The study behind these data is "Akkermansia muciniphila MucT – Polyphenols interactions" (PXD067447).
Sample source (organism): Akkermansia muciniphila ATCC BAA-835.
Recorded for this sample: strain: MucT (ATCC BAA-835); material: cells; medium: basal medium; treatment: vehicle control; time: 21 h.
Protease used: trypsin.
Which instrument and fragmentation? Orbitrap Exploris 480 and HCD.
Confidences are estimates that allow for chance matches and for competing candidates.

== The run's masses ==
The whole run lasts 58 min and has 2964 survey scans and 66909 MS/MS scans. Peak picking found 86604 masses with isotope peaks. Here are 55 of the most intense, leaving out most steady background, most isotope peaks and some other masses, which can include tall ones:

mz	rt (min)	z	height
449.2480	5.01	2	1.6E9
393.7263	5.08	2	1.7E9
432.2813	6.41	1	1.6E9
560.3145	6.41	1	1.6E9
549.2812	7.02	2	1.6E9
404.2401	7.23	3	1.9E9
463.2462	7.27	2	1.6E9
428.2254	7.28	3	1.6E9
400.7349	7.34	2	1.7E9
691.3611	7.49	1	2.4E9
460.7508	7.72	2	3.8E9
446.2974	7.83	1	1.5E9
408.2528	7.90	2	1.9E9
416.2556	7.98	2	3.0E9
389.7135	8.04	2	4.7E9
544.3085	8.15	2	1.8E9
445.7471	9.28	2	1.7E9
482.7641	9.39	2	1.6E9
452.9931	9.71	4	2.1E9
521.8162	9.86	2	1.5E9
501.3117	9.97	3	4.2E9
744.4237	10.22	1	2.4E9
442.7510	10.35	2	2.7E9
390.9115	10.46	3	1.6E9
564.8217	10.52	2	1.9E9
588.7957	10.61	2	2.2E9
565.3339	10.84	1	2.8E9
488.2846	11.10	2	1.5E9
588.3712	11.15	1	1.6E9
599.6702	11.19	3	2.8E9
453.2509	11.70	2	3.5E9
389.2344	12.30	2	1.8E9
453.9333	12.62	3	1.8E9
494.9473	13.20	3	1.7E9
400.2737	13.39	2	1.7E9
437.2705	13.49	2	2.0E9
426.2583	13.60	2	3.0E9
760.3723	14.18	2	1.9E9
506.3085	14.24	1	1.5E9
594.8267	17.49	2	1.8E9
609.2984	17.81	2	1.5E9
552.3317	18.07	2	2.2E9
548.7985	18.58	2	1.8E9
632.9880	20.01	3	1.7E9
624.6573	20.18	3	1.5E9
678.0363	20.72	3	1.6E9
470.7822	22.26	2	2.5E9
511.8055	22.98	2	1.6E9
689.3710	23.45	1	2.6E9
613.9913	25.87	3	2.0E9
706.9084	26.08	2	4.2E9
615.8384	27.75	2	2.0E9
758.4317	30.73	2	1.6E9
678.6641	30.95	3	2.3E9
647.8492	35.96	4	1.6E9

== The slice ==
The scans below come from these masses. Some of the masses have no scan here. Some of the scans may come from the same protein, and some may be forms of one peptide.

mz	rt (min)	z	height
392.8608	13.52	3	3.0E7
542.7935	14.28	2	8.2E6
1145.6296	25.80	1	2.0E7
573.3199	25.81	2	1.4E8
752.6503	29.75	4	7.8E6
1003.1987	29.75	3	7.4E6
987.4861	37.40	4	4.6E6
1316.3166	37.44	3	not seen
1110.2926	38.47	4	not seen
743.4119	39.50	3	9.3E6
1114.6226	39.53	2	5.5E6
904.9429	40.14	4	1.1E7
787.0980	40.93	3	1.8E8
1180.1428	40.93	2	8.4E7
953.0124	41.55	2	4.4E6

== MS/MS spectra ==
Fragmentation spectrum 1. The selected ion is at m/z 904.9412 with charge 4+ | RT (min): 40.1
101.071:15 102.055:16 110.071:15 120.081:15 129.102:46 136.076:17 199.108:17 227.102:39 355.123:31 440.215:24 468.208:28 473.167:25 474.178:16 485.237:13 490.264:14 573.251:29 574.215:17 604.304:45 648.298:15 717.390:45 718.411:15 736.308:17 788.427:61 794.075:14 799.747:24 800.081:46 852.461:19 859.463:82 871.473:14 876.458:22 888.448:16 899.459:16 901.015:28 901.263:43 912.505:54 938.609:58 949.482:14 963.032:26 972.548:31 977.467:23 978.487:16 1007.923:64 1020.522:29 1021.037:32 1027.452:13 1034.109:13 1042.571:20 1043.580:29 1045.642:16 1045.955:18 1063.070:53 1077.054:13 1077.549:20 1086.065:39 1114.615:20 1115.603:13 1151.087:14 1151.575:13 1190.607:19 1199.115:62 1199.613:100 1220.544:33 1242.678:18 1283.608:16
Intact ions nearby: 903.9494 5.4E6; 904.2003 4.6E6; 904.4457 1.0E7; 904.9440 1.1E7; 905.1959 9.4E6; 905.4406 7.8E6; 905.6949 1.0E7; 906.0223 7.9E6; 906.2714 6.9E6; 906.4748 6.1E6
Ranked matches:
1. ASGEEVYGLAGGEPEMDTPENIKQAAIAALNNGATK	99%
Peak annotations: 101.071 immonium Q, 102.055 immonium E, 129.102 y1-H2O, 136.076 immonium Y, 199.108 internal TP, 227.102 internal EP, 473.167 internal PEMD, 474.178 b5, 490.264 y5, 573.251 b6, 574.215 internal PEMDT, 604.304 y6, 717.390 y7, 736.308 b7, 788.427 y8, 799.747 y23³⁺, 800.081 y23³⁺ isotope, 859.463 y9, 912.505 y18²⁺, 963.032 y19²⁺, 972.548 y10, 977.467 b10, 1020.522 y20²⁺, 1043.580 y11, 1077.054 y21-H2O²⁺, 1077.549 y21-NH3²⁺, 1086.065 y21²⁺, 1114.615 y12, 1190.607 y23-NH3²⁺, 1199.115 y23²⁺, 1199.613 y23²⁺ isotope, 1220.544 b13, 1242.678 y13, 1283.608 y25-NH3²⁺

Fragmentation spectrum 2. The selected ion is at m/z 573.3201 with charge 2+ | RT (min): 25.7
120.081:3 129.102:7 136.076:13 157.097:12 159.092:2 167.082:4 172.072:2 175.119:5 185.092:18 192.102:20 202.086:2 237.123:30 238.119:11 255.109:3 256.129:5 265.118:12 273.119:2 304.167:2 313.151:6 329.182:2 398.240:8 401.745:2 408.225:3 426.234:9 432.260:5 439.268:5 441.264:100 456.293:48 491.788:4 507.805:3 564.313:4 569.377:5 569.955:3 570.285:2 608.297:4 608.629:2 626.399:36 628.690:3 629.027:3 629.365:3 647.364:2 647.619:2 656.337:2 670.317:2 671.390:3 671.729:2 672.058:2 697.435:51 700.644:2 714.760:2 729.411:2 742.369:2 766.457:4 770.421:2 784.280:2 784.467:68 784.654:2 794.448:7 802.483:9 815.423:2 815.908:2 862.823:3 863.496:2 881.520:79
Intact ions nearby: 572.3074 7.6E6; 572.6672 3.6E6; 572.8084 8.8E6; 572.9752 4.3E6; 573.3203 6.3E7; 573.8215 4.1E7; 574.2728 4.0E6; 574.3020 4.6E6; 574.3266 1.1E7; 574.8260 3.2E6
Ranked matches:
1. YTPSAGLPALR	99%
Peak annotations: 136.076 immonium Y, 157.097 internal PS-CO, 167.082 internal PS-H2O, 175.119 y1, 185.092 internal PS, 237.123 a2, 238.119 internal PSA-H2O, 256.129 internal PSA, 265.118 b2, 313.151 internal PSAG, 329.182 internal SAGL, 426.234 internal PSAGL, 432.260 y9-H2O²⁺, 439.268 y4-NH3, 441.264 y9²⁺, 456.293 y4, 491.788 y10²⁺, 564.313 prec-H2O²⁺, 569.377 y5, 626.399 y6, 697.435 y7, 766.457 y8-H2O, 784.467 y8, 881.520 y9

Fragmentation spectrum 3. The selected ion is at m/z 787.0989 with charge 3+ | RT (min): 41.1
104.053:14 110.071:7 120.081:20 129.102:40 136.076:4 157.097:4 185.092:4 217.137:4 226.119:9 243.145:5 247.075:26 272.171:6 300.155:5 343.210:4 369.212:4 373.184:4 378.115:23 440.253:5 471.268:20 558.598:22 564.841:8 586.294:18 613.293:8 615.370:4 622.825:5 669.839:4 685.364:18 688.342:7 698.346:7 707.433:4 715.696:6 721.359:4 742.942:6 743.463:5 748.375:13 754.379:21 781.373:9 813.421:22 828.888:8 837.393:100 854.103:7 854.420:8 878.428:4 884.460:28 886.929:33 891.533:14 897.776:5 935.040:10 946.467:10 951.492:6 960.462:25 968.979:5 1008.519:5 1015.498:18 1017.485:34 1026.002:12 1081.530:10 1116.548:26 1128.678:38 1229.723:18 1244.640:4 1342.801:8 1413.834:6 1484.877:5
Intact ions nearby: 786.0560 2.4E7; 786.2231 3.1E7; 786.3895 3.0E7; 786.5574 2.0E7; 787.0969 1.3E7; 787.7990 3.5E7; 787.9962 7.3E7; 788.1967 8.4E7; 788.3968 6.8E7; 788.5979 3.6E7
Ranked matches:
1. MDMISPSIAALTPSLTLKVTNR	90%
Peak annotations: 104.053 immonium M, 247.075 b2, 369.212 internal PSIA, 373.184 y3-NH3, 378.115 b3, 440.253 internal PSIAA, 471.268 y4-H2O, 564.841 y10²⁺, 615.370 y11²⁺, 707.433 y13²⁺, 742.942 y14²⁺, 891.533 y17²⁺, 935.040 y18²⁺, 1017.485 b10, 1128.678 y10, 1229.723 y11, 1342.801 y12, 1413.834 y13, 1484.877 y14

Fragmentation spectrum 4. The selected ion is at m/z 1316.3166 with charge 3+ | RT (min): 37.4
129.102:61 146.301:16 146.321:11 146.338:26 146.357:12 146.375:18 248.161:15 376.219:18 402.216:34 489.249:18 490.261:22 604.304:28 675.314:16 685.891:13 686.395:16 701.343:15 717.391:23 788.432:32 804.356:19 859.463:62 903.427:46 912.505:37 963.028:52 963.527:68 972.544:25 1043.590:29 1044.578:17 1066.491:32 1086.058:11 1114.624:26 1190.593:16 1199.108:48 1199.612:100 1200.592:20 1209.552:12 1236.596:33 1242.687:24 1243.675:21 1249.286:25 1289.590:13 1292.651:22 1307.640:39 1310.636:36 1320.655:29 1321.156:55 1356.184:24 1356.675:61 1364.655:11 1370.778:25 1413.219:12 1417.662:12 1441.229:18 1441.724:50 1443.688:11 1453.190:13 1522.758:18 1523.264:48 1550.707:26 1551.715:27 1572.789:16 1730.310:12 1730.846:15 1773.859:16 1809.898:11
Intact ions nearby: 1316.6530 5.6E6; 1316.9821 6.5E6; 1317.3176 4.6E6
Compared with scan 1, the neutral mass is about 330.19 Da heavier. Shared peaks include scan 1's y10, y11, y12, y13, y18²⁺, y19²⁺, y21²⁺ and y23²⁺. Shifted by that mass: that scan's b5 to 804.356 (b8 here), b6 to 903.427 (b9 here), b7 to 1066.491 (b10 here), b10 to 1307.640 (b13 here), b13 to 1550.707 (b16 here).
Ranked matches:
1. AMKASGEEVYGLAGGEPEMDTPENIKQAAIAALNNGATK	99%
Peak annotations: 129.102 y1-H2O, 248.161 y2, 376.219 y4, 402.216 b4, 489.249 b5, 490.261 y5, 604.304 y6, 675.314 b7, 685.891 y14²⁺, 686.395 y14²⁺ isotope, 717.391 y7, 788.432 y8, 804.356 b8, 859.463 y9, 903.427 b9, 912.505 y18²⁺, 963.028 y19²⁺, 963.527 y19²⁺ isotope, 972.544 y10, 1043.590 y11, 1066.491 b10, 1086.058 y21²⁺, 1114.624 y12, 1190.593 y23-NH3²⁺, 1199.108 y23²⁺, 1199.612 y23²⁺ isotope, 1236.596 b12, 1242.687 y13, 1307.640 b13, 1310.636 prec-NH3³⁺, 1320.655 y26²⁺, 1321.156 y26²⁺ isotope, 1356.184 y27²⁺, 1356.675 y27²⁺ isotope, 1364.655 b14, 1370.778 y14, 1441.229 y29²⁺, 1441.724 y29²⁺ isotope, 1443.688 b28-H2O²⁺, 1522.758 y30²⁺, 1523.264 y30²⁺ isotope, 1550.707 b16, 1551.715 b16 isotope

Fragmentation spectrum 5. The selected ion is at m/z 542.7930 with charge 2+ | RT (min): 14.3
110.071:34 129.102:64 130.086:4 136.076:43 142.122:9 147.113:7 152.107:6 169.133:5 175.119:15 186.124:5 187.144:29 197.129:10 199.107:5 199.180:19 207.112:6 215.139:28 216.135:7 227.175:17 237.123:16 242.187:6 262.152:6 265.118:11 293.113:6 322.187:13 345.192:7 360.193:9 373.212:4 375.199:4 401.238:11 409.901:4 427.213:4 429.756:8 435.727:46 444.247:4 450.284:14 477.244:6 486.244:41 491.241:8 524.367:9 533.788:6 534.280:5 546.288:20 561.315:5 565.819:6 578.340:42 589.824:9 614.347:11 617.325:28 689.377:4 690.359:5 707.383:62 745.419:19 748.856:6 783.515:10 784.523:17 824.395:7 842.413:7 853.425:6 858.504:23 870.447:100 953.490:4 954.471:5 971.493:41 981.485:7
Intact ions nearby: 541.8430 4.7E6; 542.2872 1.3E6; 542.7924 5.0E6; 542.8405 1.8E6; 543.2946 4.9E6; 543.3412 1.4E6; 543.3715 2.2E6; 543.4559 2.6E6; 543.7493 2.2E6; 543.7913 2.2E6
Ranked matches:
1. LTYEQKFR	99%
Peak annotations: 136.076 immonium Y, 175.119 y1, 187.144 a2, 197.129 b2-H2O, 215.139 b2, 237.123 internal TY-CO, 265.118 internal TY, 293.113 internal YE, 322.187 y2, 345.192 y5-H2O²⁺, 360.193 b3-H2O, 427.213 y6-NH3²⁺, 435.727 y6²⁺, 450.284 y3, 477.244 y7-H2O²⁺, 533.788 prec-H2O²⁺, 534.280 prec-NH3²⁺, 561.315 y4-NH3, 578.340 y4, 689.377 y5-H2O, 690.359 y5-NH3, 707.383 y5, 853.425 y6-NH3, 870.447 y6, 953.490 y7-H2O, 954.471 y7-NH3, 971.493 y7

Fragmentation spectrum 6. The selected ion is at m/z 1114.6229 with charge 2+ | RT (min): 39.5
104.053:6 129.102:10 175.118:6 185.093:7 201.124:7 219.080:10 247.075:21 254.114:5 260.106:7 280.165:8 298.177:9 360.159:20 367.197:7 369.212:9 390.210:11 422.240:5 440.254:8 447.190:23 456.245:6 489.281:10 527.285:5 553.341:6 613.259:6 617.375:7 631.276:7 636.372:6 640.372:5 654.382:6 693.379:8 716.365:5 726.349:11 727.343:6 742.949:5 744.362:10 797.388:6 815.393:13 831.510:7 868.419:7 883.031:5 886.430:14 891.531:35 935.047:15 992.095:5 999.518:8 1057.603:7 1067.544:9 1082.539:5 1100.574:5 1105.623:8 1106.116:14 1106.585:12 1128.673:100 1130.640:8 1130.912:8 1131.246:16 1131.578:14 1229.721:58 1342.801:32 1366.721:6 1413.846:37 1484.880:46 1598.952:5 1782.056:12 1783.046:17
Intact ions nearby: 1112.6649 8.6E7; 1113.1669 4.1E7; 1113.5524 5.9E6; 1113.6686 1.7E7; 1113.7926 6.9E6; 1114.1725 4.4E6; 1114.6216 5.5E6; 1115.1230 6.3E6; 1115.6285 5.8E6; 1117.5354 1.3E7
Against scan 3, the neutral mass is about 131.04 Da lighter. The peaks in common include that scan's y10, y11, y12, y13, y14, y14²⁺, y17²⁺ and y18²⁺. Shifted by that mass: that scan's b3 to 247.075 (b2 here), b10 to 886.430 (b9 here).
Ranked matches:
1. DMISPSIAALTPSLTLKVTNR	99%
Peak annotations: 104.053 immonium M, 175.118 y1, 185.093 internal SP, 201.124 internal IS, 219.080 a2, 247.075 b2, 280.165 internal ISP-H2O, 298.177 internal ISP, 360.159 b3, 369.212 internal PSIA, 390.210 y3, 440.254 internal PSIAA, 447.190 b4, 489.281 y4, 613.259 b6-H2O, 617.375 y5, 631.276 b6, 716.365 a7, 726.349 b7-H2O, 742.949 y14²⁺, 744.362 b7, 797.388 b8-H2O, 815.393 b8, 831.510 y7, 868.419 b9-H2O, 886.430 b9, 891.531 y17²⁺, 935.047 y18²⁺, 999.518 b10, 1100.574 b11, 1105.623 prec-H2O²⁺, 1106.116 prec-NH3²⁺, 1128.673 y10, 1229.721 y11, 1342.801 y12, 1413.846 y13, 1484.880 y14, 1782.056 y17, 1783.046 y17 isotope

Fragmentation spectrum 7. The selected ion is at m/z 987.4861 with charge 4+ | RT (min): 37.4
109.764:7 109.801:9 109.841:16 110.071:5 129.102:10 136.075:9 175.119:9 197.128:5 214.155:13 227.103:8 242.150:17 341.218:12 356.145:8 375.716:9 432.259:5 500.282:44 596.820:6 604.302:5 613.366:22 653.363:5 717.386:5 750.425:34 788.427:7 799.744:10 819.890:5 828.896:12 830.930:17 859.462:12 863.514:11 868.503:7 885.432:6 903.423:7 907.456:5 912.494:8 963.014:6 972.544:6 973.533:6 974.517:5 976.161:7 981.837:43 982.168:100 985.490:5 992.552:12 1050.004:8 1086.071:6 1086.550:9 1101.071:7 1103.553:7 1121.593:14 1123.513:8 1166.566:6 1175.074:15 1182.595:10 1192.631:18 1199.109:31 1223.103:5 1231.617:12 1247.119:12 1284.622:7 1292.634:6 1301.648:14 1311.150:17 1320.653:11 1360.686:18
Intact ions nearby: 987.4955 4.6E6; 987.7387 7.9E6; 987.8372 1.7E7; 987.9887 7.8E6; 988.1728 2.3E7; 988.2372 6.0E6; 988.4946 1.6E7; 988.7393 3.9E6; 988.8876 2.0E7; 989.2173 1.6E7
Same neutral mass as scan 4, at another charge and at about the same time. The peaks in common include that scan's y8, y9, y10, y18²⁺, y19²⁺, y21²⁺, y23²⁺ and y26²⁺.
Ranked matches:
1. AMKASGEEVYGLAGGEPEMDTPENIKQAAIAALNNGATK	90%
Peak annotations: 129.102 y1-H2O, 136.075 immonium Y, 604.302 y6, 717.386 y7, 788.427 y8, 799.744 y23³⁺, 859.462 y9, 903.423 b9, 912.494 y18²⁺, 963.014 y19²⁺, 972.544 y10, 1086.071 y21²⁺, 1123.513 b11, 1182.595 y35³⁺, 1199.109 y23²⁺, 1292.634 y38³⁺, 1320.653 y26²⁺
Probably co-isolated: QLVQEYGREPTPEEIAEEIHLPVER, charge 3, m/z 987.84; its peaks: 175.119 y1, 242.150 b2, 341.218 b3, 500.282 y4, 613.366 y5, 750.425 y6, 863.514 y7, 992.552 y8, 1103.553 b9, 1121.593 y9, 1192.631 y10, 1301.648 b11

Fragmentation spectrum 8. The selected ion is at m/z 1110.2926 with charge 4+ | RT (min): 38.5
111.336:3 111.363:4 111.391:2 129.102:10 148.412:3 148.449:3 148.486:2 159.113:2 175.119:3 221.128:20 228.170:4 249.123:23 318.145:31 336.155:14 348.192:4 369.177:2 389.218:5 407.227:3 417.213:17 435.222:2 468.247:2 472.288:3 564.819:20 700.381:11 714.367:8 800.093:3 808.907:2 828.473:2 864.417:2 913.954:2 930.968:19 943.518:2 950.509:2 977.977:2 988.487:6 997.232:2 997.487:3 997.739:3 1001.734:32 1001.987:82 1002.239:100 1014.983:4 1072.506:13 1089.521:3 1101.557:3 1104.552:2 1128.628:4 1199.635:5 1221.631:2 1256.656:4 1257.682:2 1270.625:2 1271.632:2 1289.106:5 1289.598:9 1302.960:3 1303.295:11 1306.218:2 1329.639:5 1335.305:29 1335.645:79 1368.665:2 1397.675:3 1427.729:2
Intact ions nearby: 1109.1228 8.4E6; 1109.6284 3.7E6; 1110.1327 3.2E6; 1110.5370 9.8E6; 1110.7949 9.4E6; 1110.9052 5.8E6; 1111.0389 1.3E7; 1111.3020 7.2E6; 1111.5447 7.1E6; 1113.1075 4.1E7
Ranked matches: no peptide assigned

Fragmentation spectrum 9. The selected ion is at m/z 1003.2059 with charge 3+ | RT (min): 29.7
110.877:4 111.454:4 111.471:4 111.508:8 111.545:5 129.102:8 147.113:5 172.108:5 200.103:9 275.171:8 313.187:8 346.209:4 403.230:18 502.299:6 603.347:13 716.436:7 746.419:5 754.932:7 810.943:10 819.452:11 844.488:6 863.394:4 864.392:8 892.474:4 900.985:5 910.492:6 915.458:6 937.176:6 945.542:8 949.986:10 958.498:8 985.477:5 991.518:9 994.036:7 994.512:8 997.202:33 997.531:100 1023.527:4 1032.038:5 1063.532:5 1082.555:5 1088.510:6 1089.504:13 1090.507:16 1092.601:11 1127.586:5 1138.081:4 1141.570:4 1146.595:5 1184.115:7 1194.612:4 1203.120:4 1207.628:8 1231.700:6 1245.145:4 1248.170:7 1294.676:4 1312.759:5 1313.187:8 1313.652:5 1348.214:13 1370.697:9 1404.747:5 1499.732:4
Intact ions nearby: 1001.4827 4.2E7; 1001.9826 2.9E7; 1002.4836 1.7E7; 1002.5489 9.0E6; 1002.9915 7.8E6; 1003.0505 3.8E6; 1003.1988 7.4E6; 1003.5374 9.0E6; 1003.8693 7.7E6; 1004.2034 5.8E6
Ranked matches:
1. QAIAEKLKRENNLEYDFTQITVGAGAK	98%
Peak annotations: 129.102 y1-H2O, 147.113 y1, 172.108 a2, 200.103 b2, 275.171 y3, 313.187 b3, 346.209 y4, 403.230 y5, 502.299 y6, 603.347 y7, 716.436 y8, 746.419 b13-NH3²⁺, 754.932 b13²⁺, 810.943 b14-NH3²⁺, 819.452 b14²⁺, 844.488 y9, 892.474 b15-NH3²⁺, 900.985 b15²⁺, 945.542 y10, 949.986 b16-NH3²⁺, 958.498 b16²⁺, 985.477 y18²⁺, 997.202 prec-H2O³⁺, 997.531 prec-NH3³⁺, 1023.527 b17-NH3²⁺, 1032.038 b17²⁺, 1063.532 y19²⁺, 1082.555 b18²⁺, 1092.601 y11, 1127.586 y20²⁺, 1138.081 b19-NH3²⁺, 1146.595 b19²⁺, 1184.115 y21²⁺, 1194.612 b20-NH3²⁺, 1203.120 b20²⁺, 1207.628 y12, 1245.145 b21-NH3²⁺, 1248.170 y22²⁺, 1294.676 b22-NH3²⁺, 1348.214 y24²⁺, 1370.697 y13, 1404.747 y25²⁺, 1499.732 y14

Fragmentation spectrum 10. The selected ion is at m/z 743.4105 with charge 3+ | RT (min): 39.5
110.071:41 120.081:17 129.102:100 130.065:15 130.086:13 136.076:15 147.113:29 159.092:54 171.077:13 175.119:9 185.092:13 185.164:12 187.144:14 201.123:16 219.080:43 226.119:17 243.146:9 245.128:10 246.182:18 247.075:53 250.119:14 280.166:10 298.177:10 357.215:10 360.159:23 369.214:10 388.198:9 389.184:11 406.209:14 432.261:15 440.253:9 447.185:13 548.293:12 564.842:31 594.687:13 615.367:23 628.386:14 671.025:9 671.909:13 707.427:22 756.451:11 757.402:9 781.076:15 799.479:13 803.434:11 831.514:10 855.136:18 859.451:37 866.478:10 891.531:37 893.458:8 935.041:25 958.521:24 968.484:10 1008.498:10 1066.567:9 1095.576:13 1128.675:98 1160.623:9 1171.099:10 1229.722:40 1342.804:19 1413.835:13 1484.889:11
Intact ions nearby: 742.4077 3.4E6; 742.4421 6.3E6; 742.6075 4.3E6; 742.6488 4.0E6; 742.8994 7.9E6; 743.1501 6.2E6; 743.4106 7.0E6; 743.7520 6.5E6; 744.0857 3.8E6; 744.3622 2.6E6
Same neutral mass as scan 6, in a different charge state and at about the same time. The peaks in common include that scan's y7, y10, y11, y12, y13, y14, y17²⁺ and y18²⁺.
Ranked matches:
1. DMISPSIAALTPSLTLKVTNR	90%
Peak annotations: 175.119 y1, 219.080 a2, 247.075 b2, 280.166 internal ISP-H2O, 298.177 internal ISP, 357.215 y6-NH3²⁺, 360.159 b3, 369.214 internal PSIA, 440.253 internal PSIAA, 447.185 b4, 564.842 y10²⁺, 615.367 y11²⁺, 671.909 y12²⁺, 707.427 y13²⁺, 799.479 y15²⁺, 831.514 y7, 891.531 y17²⁺, 935.041 y18²⁺, 1128.675 y10, 1229.722 y11, 1342.804 y12, 1413.835 y13, 1484.889 y14
Probably co-isolated: KNYPFLEDHNIKFLIHVCGAPVWVK, charge 4, m/z 742.65; its peaks: 147.113 y1, 243.146 b2, 246.182 y2, 406.209 b3, 432.261 y3, 628.386 y5, 859.451 y8, 958.521 y9, 1095.576 y10

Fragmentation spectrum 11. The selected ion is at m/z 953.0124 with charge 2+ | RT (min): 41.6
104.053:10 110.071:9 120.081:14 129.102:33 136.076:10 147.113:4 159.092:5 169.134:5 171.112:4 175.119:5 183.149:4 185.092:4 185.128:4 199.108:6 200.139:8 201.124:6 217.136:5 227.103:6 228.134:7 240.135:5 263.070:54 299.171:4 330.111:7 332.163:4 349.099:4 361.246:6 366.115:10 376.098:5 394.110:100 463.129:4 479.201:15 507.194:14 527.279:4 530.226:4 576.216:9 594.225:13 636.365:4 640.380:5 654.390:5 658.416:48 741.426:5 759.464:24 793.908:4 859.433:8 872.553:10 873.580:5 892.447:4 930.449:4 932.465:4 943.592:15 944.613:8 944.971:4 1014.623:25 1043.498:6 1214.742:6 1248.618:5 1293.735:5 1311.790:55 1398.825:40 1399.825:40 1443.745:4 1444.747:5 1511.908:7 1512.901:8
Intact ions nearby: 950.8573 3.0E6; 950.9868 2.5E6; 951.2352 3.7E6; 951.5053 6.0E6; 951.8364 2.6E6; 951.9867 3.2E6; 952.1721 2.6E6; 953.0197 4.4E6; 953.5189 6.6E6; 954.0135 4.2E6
Ranked matches:
1. M(+15.99)DMISPSIAALTPSLTLK	98%
Peak annotations: 104.053 immonium M, 129.102 y1-H2O, 147.113 y1, 171.112 internal TP-CO, 185.092 internal SP, 185.128 internal IA, 199.108 internal TP, 201.124 internal IS, 263.070 b2, 330.111 b3-CH4SO, 332.163 internal MIS, 361.246 y3, 366.115 a3, 376.098 b3-H2O, 394.110 b3, 479.201 a4, 507.194 b4, 530.226 b5-CH4SO, 576.216 b5-H2O, 594.225 b5, 658.416 y6, 759.464 y7, 872.553 y8, 943.592 y9, 1014.623 y10, 1214.742 y12, 1311.790 y13, 1398.825 y14, 1399.825 y14 isotope, 1511.908 y15, 1512.901 y15 isotope

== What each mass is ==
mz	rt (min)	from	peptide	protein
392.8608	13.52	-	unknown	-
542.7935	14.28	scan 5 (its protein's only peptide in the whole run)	LTYEQKFR	Uracil-DNA glycosylase superfamily (B2UPH3) (rests on one peptide)
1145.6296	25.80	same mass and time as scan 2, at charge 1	YTPSAGLPALR	Aminotransferase (B2ULM2)
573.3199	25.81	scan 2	YTPSAGLPALR	Aminotransferase (B2ULM2)
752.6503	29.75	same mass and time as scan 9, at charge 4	QAIAEKLKRENNLEYDFTQITVGAGAK	Aminotransferase (B2ULM2)
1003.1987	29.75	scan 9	QAIAEKLKRENNLEYDFTQITVGAGAK	Aminotransferase (B2ULM2)
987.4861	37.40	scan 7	AMKASGEEVYGLAGGEPEMDTPENIKQAAIAALNNGATK	Aminotransferase (B2ULM2)
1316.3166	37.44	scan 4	AMKASGEEVYGLAGGEPEMDTPENIKQAAIAALNNGATK	Aminotransferase (B2ULM2)
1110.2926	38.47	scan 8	unknown	-
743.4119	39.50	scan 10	DMISPSIAALTPSLTLKVTNR	Aminotransferase (B2ULM2)
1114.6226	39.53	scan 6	DMISPSIAALTPSLTLKVTNR	Aminotransferase (B2ULM2)
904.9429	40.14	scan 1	ASGEEVYGLAGGEPEMDTPENIKQAAIAALNNGATK	Aminotransferase (B2ULM2)
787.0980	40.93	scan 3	MDMISPSIAALTPSLTLKVTNR	Aminotransferase (B2ULM2)
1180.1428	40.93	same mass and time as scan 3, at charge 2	MDMISPSIAALTPSLTLKVTNR	Aminotransferase (B2ULM2)
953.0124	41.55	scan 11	M(+15.99)DMISPSIAALTPSLTLK	Aminotransferase (B2ULM2)

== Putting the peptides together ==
- Scans 1, 2, 3, 4, 6, 7, 9, 10 and 11: 7 peptides of Aminotransferase (Amuc_1589, B2ULM2). These scans cover residues 1-22 and 25-101 of its 388 residues.